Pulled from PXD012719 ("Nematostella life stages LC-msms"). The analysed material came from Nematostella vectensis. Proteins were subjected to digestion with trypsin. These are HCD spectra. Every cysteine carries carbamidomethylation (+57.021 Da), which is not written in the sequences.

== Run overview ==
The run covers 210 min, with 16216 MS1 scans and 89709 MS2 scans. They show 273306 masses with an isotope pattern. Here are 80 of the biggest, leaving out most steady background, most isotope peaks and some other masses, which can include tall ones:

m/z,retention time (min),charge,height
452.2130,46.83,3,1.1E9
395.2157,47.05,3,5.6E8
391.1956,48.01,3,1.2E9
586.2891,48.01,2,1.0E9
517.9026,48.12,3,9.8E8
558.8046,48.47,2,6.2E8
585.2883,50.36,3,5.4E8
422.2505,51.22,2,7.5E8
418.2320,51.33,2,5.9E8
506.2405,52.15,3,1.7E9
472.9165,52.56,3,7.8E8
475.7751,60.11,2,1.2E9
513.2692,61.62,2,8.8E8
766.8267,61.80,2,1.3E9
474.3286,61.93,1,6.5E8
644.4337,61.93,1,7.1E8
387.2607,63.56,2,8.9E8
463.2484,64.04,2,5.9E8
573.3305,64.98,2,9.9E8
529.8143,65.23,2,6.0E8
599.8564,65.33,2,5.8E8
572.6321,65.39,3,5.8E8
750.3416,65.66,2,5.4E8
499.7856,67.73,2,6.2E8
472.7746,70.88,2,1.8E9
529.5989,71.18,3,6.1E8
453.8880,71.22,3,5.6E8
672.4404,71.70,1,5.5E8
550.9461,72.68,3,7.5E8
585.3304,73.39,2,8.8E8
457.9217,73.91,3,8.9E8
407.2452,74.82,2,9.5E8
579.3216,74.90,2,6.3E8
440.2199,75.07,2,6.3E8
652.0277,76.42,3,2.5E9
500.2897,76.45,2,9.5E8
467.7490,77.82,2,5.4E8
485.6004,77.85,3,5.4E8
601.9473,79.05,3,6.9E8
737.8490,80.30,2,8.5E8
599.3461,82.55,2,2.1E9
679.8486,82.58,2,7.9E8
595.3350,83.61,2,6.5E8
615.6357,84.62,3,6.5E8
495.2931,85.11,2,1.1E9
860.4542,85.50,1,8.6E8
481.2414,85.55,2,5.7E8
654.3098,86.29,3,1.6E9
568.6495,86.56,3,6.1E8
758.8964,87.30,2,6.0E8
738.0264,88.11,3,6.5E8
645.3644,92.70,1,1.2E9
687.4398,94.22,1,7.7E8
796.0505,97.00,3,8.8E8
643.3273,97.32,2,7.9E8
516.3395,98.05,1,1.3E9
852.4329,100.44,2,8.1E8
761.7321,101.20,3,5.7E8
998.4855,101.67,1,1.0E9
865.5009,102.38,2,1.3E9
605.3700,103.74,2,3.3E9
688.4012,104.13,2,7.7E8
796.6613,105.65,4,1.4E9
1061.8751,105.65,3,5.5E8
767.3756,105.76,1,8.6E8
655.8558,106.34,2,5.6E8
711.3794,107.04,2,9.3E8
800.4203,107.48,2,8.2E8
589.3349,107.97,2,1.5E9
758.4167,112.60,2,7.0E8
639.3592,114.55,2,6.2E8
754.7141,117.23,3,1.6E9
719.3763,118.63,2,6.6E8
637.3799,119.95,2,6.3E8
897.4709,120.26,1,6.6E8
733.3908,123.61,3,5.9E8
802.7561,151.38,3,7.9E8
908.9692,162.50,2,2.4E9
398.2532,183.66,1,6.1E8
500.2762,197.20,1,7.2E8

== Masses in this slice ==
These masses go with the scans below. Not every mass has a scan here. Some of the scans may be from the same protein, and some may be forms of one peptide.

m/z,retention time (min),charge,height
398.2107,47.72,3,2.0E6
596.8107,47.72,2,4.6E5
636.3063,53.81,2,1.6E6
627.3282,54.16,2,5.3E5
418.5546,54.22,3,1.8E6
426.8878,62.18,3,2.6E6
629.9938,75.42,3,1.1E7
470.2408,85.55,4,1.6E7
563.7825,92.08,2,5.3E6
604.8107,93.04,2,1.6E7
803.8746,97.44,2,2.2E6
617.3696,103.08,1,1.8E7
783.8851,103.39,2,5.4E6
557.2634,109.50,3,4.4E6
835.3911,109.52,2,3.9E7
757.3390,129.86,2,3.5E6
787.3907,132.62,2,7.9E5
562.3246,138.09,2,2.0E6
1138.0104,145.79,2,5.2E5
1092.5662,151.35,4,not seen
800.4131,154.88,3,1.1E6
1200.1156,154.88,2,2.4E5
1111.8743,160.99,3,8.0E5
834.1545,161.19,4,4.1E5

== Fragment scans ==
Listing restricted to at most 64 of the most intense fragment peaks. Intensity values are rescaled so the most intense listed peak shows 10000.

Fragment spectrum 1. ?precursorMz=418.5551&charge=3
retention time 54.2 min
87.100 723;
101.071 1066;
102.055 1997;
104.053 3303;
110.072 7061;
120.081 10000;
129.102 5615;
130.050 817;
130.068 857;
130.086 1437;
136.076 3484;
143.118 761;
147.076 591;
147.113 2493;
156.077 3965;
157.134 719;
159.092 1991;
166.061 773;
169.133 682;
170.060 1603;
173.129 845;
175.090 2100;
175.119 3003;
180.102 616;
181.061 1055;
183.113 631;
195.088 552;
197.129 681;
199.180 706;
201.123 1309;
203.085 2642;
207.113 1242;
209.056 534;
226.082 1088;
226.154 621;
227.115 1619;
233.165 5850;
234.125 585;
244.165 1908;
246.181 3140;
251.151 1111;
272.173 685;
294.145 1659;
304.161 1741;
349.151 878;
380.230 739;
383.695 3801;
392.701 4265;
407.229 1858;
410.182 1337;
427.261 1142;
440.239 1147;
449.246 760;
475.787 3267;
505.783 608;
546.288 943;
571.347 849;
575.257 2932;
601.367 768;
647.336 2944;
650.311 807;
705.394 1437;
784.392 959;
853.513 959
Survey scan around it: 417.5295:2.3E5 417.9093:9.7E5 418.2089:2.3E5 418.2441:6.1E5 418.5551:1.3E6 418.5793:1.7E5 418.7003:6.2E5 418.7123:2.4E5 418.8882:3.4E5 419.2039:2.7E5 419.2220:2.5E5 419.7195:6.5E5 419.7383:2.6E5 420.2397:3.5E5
Best candidate: ENLIHTEIER
Posterior probability: 99%
Fragment matches: imm. H = 110.072, y6++ = 392.701, y6-H2O++ = 383.695, y1 = 175.119, y5 = 647.336, a1 = 102.055, y2 = 304.161, y7-H2O++ = 440.239, b2-H2O = 226.082, y6 = 784.392, y4 = 546.288, y7++ = 449.246, y8++ = 505.783

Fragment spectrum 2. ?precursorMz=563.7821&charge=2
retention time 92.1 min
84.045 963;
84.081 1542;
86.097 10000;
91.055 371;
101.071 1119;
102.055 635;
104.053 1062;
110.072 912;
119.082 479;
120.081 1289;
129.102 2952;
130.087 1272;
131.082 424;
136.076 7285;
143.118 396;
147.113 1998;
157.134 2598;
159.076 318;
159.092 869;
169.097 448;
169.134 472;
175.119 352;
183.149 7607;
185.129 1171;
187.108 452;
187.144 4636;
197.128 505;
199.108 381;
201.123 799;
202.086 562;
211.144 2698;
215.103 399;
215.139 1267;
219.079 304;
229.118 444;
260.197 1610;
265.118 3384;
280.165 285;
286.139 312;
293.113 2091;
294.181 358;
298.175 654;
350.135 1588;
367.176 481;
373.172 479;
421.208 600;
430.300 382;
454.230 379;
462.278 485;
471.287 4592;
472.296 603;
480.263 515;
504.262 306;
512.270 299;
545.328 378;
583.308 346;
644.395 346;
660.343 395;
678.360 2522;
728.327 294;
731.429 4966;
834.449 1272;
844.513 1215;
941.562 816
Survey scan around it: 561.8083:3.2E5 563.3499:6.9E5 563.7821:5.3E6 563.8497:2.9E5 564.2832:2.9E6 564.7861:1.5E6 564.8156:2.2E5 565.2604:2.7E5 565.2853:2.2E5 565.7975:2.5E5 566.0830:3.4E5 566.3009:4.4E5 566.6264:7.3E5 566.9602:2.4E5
Best candidate: YEGVPTWFK
Posterior probability: 99%
Fragment matches: imm. Y = 136.076, a2 = 265.118, y1-H2O = 129.102, y5 = 678.360, b2 = 293.113, y1 = 147.113, b3 = 350.135, imm. K-NH3 = 84.081, imm. F = 120.081, y1-NH3 = 130.087, y7 = 834.449, imm. E-H2O = 84.045, imm. W = 159.092, int. VPT = 298.175, imm. E = 102.055, y3 = 480.263, y2 = 294.181, int. EGV = 286.139, int. VPT-H2O = 280.165

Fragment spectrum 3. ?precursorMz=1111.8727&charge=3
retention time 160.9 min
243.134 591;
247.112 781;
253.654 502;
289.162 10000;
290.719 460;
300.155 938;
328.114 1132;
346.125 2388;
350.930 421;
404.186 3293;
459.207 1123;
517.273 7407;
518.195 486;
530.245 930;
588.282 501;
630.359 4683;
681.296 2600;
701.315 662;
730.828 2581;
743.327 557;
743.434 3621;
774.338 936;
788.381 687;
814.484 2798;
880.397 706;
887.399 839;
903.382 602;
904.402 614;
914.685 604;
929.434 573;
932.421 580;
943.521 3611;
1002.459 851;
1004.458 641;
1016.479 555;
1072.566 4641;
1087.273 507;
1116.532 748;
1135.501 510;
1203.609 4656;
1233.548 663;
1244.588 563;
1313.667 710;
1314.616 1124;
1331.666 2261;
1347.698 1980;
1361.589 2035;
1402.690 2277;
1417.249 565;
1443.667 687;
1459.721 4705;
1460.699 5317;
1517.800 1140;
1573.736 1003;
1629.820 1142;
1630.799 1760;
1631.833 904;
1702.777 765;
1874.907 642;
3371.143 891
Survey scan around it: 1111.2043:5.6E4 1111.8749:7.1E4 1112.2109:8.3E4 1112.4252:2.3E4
Best candidate: DTEIADCKADLEVIEGLGAQMEEALILDNR via the M+2 peak
Posterior probability: 99%
Fragment matches: y2 = 289.162, y4 = 517.273, y13 = 1459.721, y5 = 630.359, y10 = 1203.609, y9 = 1072.566, y6 = 743.434, y8 = 943.521, y3 = 404.186, y7 = 814.484, b12++ = 681.296, b13++ = 730.828, b3 = 346.125, y12 = 1402.690, y11 = 1331.666, b12 = 1361.589, y15 = 1629.820, b3-H2O = 328.114, y11-NH3 = 1314.616, b4 = 459.207, b14 = 1573.736, int. IAD = 300.155, b5 = 530.245, b15 = 1702.777, y11-H2O = 1313.667, b16++ = 880.397, int. EI = 243.134

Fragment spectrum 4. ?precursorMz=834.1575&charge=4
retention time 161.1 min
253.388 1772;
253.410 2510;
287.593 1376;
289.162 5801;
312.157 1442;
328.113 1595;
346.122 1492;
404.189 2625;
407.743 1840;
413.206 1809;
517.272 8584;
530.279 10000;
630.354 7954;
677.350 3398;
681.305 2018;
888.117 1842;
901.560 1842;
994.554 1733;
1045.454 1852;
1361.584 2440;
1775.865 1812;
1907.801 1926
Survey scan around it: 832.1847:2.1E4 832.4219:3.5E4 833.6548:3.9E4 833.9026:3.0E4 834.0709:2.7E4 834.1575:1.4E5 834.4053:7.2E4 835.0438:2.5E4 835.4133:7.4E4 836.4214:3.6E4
Best candidate: DTEIADCKADLEVIEGLGAQMEEALILDNR via the M+2 peak
Posterior probability: 60%
Other possibilities: something else [40%]
Fragment matches: y4 = 517.272, y5 = 630.354, y2 = 289.162, y3 = 404.189, b12 = 1361.584, b12++ = 681.305, y7++ = 407.743, b3-H2O = 328.113, b3 = 346.122

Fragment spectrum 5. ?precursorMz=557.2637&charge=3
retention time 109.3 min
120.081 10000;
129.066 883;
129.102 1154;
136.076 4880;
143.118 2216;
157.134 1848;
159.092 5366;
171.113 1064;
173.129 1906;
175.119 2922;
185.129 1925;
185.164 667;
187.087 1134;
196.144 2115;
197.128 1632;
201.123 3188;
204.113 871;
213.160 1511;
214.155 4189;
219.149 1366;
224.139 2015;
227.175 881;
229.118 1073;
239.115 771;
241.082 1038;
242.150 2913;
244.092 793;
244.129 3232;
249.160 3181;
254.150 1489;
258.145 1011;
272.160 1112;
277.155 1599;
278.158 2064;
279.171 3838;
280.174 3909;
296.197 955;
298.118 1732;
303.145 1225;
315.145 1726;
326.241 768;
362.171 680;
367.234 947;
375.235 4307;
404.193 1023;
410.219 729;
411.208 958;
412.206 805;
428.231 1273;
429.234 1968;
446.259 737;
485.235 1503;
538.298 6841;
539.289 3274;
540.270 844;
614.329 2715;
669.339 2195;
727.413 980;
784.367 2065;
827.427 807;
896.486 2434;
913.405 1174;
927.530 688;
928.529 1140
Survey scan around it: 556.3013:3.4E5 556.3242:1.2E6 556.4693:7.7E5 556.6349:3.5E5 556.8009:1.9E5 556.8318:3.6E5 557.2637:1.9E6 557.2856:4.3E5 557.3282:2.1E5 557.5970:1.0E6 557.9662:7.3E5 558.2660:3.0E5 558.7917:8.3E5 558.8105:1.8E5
Best candidate: LSLDQAEEDMYSLR
Posterior probability: 99%
Fragment matches: y4 = 538.298, imm. Y = 136.076, y3 = 375.235, b2 = 201.123, y1 = 175.119, y5 = 669.339, y6 = 784.367, b4 = 429.234, a2 = 173.129, y7 = 913.405, b3-H2O = 296.197, b5-NH3 = 540.270

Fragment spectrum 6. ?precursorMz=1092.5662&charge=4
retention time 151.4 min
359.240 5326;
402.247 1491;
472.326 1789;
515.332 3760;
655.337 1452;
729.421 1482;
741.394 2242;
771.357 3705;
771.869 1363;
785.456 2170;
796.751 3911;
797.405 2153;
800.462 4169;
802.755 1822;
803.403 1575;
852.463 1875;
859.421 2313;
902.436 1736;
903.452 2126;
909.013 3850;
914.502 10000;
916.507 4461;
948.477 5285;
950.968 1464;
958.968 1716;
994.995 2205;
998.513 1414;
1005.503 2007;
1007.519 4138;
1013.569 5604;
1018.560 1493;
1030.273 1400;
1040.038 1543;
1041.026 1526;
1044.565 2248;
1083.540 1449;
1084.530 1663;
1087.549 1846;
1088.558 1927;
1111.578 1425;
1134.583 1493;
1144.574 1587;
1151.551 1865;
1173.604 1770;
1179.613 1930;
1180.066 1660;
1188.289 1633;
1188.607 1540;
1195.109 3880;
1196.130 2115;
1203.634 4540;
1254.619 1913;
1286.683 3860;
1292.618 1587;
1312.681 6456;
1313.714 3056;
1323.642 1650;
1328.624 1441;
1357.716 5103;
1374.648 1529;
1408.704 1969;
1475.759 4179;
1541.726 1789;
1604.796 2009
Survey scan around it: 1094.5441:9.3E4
Best candidate: VGEQAAVIRDEEDELLQLAIQQSLLEYGGGQVDAEQIAIR
Posterior probability: 60%
Other possibilities: something else [40%]
Fragment matches: y3 = 359.240, b17++ = 948.477, y7 = 800.462, b14++ = 771.357, b30-NH3++ = 1604.796, b20-NH3++ = 1088.558, b11-NH3 = 1151.551, y4 = 472.326, b14 = 1541.726, y15++ = 803.403, y6 = 729.421, b7 = 655.337

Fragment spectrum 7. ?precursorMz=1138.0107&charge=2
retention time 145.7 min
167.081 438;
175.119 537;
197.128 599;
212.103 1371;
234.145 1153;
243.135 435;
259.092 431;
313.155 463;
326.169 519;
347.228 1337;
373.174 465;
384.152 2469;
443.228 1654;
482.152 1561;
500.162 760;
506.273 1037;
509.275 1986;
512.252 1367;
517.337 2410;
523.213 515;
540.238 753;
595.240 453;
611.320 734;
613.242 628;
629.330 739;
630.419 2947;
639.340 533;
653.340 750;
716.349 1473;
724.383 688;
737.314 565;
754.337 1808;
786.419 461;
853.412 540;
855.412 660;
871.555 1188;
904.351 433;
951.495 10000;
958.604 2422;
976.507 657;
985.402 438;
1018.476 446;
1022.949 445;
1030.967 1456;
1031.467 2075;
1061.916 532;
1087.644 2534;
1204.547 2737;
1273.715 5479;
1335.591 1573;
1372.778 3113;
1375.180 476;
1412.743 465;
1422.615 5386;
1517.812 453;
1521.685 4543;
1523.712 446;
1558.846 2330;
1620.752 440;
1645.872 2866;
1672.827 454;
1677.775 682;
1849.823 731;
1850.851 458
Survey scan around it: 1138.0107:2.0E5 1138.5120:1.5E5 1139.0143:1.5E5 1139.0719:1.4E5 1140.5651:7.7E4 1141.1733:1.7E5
Best candidate: VDPNGDGVVSMGEYMAFMISR
Posterior probability: 99%
Fragment matches: y12 = 1422.615, y13 = 1521.685, y10 = 1204.547, int. DPNG = 384.152, y19++ isotope = 1031.467, b8 = 754.337, y11 = 1335.591, y19++ = 1030.967, y4 = 506.273, int. PNGDGV = 540.238, y5 = 653.340, y17 = 1849.823, y6 = 724.383, y15 = 1677.775, y7 = 855.412, b8-NH3 = 737.314, b9 = 853.412, y1 = 175.119, y8 = 1018.476, y14 = 1620.752

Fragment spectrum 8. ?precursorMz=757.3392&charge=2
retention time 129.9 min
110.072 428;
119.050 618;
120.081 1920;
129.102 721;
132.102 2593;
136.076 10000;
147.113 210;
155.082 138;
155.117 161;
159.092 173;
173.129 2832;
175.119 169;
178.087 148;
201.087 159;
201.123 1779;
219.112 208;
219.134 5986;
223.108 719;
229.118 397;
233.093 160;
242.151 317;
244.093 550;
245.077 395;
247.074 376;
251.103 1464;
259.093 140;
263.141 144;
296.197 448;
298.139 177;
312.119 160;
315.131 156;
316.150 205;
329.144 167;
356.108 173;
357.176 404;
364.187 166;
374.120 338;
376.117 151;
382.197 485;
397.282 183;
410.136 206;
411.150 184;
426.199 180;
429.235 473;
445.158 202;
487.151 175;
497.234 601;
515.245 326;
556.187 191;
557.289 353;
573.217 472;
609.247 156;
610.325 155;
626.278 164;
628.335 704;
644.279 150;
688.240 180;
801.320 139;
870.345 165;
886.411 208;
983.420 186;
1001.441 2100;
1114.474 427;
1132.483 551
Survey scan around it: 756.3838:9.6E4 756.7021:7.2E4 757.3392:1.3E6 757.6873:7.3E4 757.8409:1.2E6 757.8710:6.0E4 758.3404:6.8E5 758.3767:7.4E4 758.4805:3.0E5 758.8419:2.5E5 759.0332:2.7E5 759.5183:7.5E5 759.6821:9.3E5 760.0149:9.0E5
Compared with scan 5, the neutral mass is about 156.11 Da lighter. The peaks in common include that scan's b2 and b4. Shifted by that mass: scan 5's y3 to 219.134 (y2 here), y4 to 382.197 (y3 here).
Best candidate: LSLDQAEEDMYSL
Posterior probability: 99%
Fragment matches: imm. Y = 136.076, y2 = 219.134, a2 = 173.129, y1 = 132.102, b9 = 1001.441, b2 = 201.123, int. YS = 251.103, int. YS-CO = 223.108, b6 = 628.335, b10 = 1132.483, int. DQ = 244.093, y3 = 382.197, b4 = 429.235, b3-H2O = 296.197, b10-H2O = 1114.474, int. LDQ = 357.176, int. LD = 229.118, int. ED = 245.077, int. DM = 247.074, b5 = 557.289, int. EED = 374.120, b8 = 886.411, int. DMY = 410.136, int. SLD = 316.150, int. AEED = 445.158, int. SLD-H2O = 298.139, int. EED-H2O = 356.108, int. QAE = 329.144, y3-H2O = 364.187, int. YS-H2O = 233.093, int. AE = 201.087, int. DQA = 315.131, b6-H2O = 610.325, int. EDM = 376.117, int. EE = 259.093

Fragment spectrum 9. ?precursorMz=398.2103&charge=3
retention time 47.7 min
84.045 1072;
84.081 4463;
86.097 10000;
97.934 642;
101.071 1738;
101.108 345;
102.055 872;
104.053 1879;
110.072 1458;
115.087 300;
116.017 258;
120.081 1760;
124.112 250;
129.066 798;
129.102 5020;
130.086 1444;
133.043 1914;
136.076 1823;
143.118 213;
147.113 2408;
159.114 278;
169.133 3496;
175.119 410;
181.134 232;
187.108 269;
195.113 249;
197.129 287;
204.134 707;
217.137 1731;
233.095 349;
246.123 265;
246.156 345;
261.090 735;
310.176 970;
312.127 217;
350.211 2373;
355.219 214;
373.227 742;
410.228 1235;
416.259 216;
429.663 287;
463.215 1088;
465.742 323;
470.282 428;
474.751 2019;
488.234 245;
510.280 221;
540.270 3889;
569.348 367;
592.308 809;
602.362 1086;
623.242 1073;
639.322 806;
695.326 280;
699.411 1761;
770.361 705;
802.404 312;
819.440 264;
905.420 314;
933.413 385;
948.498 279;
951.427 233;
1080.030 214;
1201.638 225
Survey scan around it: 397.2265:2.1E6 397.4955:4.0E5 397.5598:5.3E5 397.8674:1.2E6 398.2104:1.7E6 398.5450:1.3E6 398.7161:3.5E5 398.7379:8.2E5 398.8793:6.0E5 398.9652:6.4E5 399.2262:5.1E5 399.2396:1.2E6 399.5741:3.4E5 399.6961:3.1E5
Best candidate: IMEARPGQYK
Posterior probability: 95%
Fragment matches: imm. L/I = 86.097, y1-H2O = 129.102, imm. K-NH3 = 84.081, y9++ = 540.270, y1 = 147.113, y8++ = 474.751, imm. M = 104.053, imm. Y = 136.076, imm. Q = 101.071, a2 = 217.137, y1-NH3 = 130.086, y7++ = 410.228, imm. E-H2O = 84.045, y2 = 310.176, imm. E = 102.055, y5 = 592.308, int. ME = 261.090, int. ME-CO = 233.095, imm. K = 101.108, y8-H2O++ = 465.742, y8 = 948.498, y7 = 819.440

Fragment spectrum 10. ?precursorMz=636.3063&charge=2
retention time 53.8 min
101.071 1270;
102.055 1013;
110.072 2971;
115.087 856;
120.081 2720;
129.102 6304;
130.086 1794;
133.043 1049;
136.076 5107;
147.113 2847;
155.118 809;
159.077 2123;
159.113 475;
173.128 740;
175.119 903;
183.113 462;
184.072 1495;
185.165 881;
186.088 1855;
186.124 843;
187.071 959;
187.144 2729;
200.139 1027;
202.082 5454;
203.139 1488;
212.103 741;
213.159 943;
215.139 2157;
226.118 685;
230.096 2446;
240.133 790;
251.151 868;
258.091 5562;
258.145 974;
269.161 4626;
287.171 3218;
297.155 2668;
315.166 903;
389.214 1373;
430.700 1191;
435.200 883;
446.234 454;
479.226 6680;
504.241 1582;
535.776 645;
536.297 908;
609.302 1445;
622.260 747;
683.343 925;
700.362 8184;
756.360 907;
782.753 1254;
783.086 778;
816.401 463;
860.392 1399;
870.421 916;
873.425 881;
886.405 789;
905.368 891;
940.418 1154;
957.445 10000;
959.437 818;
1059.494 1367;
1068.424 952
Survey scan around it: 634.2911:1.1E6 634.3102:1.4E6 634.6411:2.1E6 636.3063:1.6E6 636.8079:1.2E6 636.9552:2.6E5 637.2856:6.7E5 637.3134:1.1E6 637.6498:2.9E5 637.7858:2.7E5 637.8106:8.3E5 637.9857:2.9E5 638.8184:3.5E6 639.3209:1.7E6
Best candidate: GGSLPCPVDANGK
Posterior probability: 99%
Fragment matches: y9 = 957.445, y7 = 700.362, y9++ = 479.226, y1-H2O = 129.102, b3 = 202.082, a4 = 287.171, y1 = 147.113, b4-H2O = 297.155, y1-NH3 = 130.086, y5 = 504.241, b3-H2O = 184.072, y8 = 860.392, y4 = 389.214, y8++ = 430.700, y9-NH3 = 940.418, imm. C(cam) = 133.043, int. GSL = 258.145, b4 = 315.166, y2-H2O = 186.124, int. GSL-H2O = 240.133

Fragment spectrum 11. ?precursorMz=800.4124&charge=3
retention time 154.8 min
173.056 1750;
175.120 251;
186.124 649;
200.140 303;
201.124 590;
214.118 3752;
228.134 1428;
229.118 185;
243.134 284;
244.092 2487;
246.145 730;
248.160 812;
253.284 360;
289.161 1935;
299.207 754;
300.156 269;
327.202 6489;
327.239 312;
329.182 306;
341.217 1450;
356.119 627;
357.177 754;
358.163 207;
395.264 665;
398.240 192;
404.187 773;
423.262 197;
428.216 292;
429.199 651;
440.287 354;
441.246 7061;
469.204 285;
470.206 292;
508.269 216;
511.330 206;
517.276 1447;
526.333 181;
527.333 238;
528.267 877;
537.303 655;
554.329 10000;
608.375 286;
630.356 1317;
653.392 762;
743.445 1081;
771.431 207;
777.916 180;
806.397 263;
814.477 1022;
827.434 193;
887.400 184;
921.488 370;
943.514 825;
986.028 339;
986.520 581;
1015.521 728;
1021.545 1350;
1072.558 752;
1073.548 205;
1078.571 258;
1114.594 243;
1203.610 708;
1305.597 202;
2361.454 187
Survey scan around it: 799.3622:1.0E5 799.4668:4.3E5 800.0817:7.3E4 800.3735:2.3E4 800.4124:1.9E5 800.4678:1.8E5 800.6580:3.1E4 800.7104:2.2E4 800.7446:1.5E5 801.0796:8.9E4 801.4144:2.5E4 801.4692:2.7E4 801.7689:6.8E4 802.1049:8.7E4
Best candidate: ADLEVIEGLGAQMEEALILDNR
Posterior probability: 99%
Fragment matches: y2 = 289.161, y4 = 517.276, y5 = 630.356, y6 = 743.445, y7 = 814.477, b5 = 528.267, y8 = 943.514, y3 = 404.187, y9 = 1072.558, y10 = 1203.610, b4 = 429.199, y18++ = 986.028, b3 = 300.156, y15-H2O++ = 806.397, y1 = 175.120, y14-H2O++ = 777.916

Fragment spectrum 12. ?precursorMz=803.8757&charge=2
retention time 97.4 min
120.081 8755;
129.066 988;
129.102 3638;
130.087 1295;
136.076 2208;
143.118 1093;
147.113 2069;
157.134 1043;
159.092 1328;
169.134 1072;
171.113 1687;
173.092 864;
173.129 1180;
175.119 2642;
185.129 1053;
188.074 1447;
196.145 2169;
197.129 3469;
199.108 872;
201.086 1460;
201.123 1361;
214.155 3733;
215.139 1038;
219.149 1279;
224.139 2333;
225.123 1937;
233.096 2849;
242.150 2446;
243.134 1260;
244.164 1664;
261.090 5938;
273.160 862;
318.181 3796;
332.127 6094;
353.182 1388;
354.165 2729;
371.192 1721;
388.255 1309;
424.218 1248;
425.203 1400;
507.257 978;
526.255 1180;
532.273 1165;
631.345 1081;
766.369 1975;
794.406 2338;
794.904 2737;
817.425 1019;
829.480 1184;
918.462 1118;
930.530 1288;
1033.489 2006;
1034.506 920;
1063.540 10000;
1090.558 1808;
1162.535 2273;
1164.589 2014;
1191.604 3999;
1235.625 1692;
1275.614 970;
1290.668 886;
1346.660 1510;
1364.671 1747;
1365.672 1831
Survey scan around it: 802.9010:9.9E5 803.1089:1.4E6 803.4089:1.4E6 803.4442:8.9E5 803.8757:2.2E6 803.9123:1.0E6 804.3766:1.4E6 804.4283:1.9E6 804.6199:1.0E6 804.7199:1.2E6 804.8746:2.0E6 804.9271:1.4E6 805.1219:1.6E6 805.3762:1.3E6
Best candidate: MEALEDTWENLQK
Posterior probability: 99%
Fragment matches: b3 = 332.127, b2 = 261.090, y1-H2O = 129.102, a2 = 233.096, y9 = 1162.535, y1 = 147.113, y8 = 1033.489, y11 = 1346.660, imm. W = 159.092, y3 = 388.255, y1-NH3 = 130.087, y7 = 918.462, y5 = 631.345, y6 = 817.425, y10 = 1275.614

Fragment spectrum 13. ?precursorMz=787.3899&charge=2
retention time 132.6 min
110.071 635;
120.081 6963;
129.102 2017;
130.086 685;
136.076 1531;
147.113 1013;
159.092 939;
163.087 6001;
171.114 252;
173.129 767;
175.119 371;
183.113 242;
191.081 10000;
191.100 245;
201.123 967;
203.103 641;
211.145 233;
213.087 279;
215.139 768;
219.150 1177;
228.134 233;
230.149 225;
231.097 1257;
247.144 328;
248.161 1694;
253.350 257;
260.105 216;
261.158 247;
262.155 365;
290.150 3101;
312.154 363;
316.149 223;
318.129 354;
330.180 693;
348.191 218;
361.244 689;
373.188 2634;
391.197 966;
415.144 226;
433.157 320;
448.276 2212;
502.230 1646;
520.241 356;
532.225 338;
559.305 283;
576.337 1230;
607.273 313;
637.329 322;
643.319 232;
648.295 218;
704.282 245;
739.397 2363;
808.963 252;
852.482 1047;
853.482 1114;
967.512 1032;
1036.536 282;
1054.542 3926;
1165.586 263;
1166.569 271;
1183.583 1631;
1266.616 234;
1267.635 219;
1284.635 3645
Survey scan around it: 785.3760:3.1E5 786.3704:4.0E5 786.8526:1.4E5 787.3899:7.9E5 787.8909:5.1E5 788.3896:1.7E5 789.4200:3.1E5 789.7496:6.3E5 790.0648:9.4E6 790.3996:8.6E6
Best candidate: (carb)-FVTESDLYQSLTK
Posterior probability: 85%
Other possibilities: something else [15%]
Fragment matches: b1 = 191.081, imm. F = 120.081, a1 = 163.087, y9 = 1054.542, y11 = 1284.635, b2 = 290.150, b3-H2O = 373.188, y6 = 739.397, y4 = 448.276, y1-H2O = 129.102, y2 = 248.161, b4-H2O = 502.230, y10 = 1183.583, imm. Y = 136.076, int. TE = 231.097, y5 = 576.337, y7 isotope = 853.482, y7 = 852.482, y8 = 967.512, y1 = 147.113, int. VT = 201.123, b3 = 391.197, int. LT = 215.139, int. VT-CO = 173.129, y3 = 361.244, y1-NH3 = 130.086, int. TE-CO = 203.103, a2 = 262.155, b4 = 520.241, int. TES = 318.129, int. TESD = 433.157, b5 = 607.273, y5-NH3 = 559.305, y9-H2O = 1036.536, int. TE-H2O = 213.087, b6-H2O = 704.282, int. VT-H2O = 183.113, y11-H2O = 1266.616, y2-H2O = 230.149, int. SDL = 316.149

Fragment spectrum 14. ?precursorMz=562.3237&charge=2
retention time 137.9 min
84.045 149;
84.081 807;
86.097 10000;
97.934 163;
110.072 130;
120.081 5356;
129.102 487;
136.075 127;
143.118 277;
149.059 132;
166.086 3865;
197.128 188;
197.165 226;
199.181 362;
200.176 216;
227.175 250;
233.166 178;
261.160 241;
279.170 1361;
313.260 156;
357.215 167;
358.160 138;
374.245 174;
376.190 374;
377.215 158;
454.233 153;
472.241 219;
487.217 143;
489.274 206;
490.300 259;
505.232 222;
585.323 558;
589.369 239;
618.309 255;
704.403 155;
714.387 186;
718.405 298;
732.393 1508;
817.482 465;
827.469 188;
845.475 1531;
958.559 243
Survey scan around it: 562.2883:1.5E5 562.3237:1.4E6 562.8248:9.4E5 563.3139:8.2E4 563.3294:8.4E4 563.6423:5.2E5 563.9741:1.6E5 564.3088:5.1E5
Best candidate: KVEDLFLLF
Posterior probability: 99%
Fragment matches: imm. L/I = 86.097, imm. F = 120.081, y1 = 166.086, b7 = 845.475, b6 = 732.393, y2 = 279.170, imm. K-NH3 = 84.081, b5 = 585.323, a7 = 817.482, int. DLF = 376.190, int. LL-CO = 199.181, int. LL = 227.175, b8 = 958.559, y2-H2O = 261.160, int. EDLF = 505.232, b4 = 472.241, a2 = 200.176, int. DLFL = 489.274, b7-H2O = 827.469, b6-H2O = 714.387, y3-H2O = 374.245, b3 = 357.215, a6 = 704.403, b4-H2O = 454.233, imm. E-H2O = 84.045, int. EDL = 358.160

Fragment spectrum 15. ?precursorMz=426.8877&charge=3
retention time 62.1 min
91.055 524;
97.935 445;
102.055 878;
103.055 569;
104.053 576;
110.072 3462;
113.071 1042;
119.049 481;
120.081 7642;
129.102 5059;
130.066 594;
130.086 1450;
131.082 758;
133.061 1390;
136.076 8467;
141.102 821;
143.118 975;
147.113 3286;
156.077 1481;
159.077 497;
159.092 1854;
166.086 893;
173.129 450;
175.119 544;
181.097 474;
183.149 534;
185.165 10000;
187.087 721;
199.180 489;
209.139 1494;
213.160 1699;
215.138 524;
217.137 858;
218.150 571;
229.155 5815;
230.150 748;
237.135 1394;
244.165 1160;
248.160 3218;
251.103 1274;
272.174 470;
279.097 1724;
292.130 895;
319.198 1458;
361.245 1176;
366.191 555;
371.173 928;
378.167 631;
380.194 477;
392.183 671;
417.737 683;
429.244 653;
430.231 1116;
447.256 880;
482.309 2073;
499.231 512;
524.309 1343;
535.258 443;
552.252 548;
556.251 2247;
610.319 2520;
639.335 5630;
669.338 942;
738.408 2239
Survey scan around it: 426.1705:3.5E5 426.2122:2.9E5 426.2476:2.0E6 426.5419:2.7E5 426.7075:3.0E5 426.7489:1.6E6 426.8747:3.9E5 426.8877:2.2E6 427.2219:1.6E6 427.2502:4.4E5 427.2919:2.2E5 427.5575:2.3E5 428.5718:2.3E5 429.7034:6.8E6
Best candidate: HVFDGLYQTAK
Posterior probability: 99%
Fragment matches: imm. Y = 136.076, imm. F = 120.081, y1-H2O = 129.102, imm. H = 110.072, y1 = 147.113, y5 = 610.319, b5 = 556.251, a2 = 209.139, y3 = 319.198, y1-NH3 = 130.086, b2 = 237.135, y4-NH3 = 430.231, b6 = 669.338, y4 = 447.256, y4-H2O = 429.244, y2 = 218.150, b3-H2O = 366.191, b4 = 499.231

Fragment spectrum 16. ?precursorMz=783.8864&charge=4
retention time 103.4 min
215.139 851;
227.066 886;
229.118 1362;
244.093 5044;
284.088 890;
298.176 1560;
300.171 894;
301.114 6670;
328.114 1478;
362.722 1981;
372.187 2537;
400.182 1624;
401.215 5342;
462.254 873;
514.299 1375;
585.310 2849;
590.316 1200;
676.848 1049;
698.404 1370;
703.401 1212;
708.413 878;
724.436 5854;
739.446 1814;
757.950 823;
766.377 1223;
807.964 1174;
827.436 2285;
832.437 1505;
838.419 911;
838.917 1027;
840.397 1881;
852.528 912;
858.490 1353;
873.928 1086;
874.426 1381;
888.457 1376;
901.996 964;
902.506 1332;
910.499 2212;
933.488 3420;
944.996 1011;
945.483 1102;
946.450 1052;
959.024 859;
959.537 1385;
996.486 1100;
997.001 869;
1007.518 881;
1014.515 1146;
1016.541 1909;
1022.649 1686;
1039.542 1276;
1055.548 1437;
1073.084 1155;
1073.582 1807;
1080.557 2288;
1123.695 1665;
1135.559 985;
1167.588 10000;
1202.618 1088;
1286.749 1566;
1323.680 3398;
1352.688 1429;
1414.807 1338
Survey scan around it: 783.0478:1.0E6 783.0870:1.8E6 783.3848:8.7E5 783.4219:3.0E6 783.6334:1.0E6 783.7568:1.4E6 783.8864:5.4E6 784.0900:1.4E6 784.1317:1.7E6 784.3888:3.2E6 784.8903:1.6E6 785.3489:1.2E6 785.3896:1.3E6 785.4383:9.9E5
Best candidate: DKLEEAHALTLMPDDIGNEEGEPIIPER via the M+1 peak
Posterior probability: 85%
Other possibilities: something else [15%]
Fragment matches: y6 = 724.436, y3 = 401.215, y8 = 910.499, y6++ = 362.722, b15++ = 840.397, b12 = 1352.688, y4 = 514.299, y9 = 1039.542, b12++ = 676.848, b9 = 1007.518

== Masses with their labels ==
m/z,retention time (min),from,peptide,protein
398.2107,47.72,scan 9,IMEARPGQYK,Mitochondrial dicarboxylate carrier (A7SH35)
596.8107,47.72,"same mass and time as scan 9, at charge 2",IMEARPGQYK,Mitochondrial dicarboxylate carrier (A7SH35)
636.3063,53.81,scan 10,GGSLPCPVDANGK,"Isoleucine--tRNA ligase, cytoplasmic (A7SCA3)"
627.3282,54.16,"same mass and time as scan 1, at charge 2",ENLIHTEIER,"Isoleucine--tRNA ligase, cytoplasmic (A7SCA3)"
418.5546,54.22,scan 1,ENLIHTEIER,"Isoleucine--tRNA ligase, cytoplasmic (A7SCA3)"
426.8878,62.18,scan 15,HVFDGLYQTAK,Mitochondrial dicarboxylate carrier (A7SH35)
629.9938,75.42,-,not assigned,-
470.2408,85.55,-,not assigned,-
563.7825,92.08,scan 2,YEGVPTWFK,Mitochondrial dicarboxylate carrier (A7SH35)
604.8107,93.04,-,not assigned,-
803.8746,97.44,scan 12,MEALEDTWENLQK,EF-hand domain-containing protein (A8DV03)
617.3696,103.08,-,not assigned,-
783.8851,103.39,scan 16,DKLEEAHALTLMPDDIGNEEGEPIIPER via the M+1 peak,gdap2
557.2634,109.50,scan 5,LSLDQAEEDMYSLR,EF-hand domain-containing protein (A8DV03)
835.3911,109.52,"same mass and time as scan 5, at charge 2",LSLDQAEEDMYSLR,EF-hand domain-containing protein (A8DV03)
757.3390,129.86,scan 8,LSLDQAEEDMYSL,EF-hand domain-containing protein (A8DV03)
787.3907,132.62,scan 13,(carb)-FVTESDLYQSLTK,EF-hand domain-containing protein (A8DV03)
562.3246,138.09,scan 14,KVEDLFLLF,EF-hand domain-containing protein (A8DV03)
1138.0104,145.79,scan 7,VDPNGDGVVSMGEYMAFMISR,EF-hand domain-containing protein (A8DV03)
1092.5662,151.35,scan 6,VGEQAAVIRDEEDELLQLAIQQSLLEYGGGQVDAEQIAIR (uncertain),"Ankyrin repeat domain-containing protein (A7RK93), if the peptide is right"
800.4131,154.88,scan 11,ADLEVIEGLGAQMEEALILDNR,EF-hand domain-containing protein (A8DV03)
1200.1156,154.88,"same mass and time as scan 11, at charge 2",ADLEVIEGLGAQMEEALILDNR,EF-hand domain-containing protein (A8DV03)
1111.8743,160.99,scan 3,DTEIADCKADLEVIEGLGAQMEEALILDNR via the M+2 peak,EF-hand domain-containing protein (A8DV03)
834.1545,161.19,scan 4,DTEIADCKADLEVIEGLGAQMEEALILDNR via the M+2 peak (uncertain),"EF-hand domain-containing protein (A8DV03), if the peptide is right"

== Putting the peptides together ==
- Scans 1 and 10: 2 peptides of Isoleucine--tRNA ligase, cytoplasmic (NEMVEDRAFT_v1g168885, A7SCA3). These scans cover residues 333-345 and 798-807 of its 1163 residues.
- Scans 2, 9 and 15: 3 peptides of Mitochondrial dicarboxylate carrier (NEMVEDRAFT_v1g189804, A7SH35). These scans cover residues 155-174 and 239-248 of its 299 residues.
- Scans 3, 5, 7, 8, 11, 12, 13 and 14: 8 peptides of EF-hand domain-containing protein (NEMVEDRAFT_v1g153193, A8DV03). These scans cover residues 15-23, 65-78, 99-111, 179-208, 305-325 and 351-363 of its 401 residues. Scan 4 may belong here too.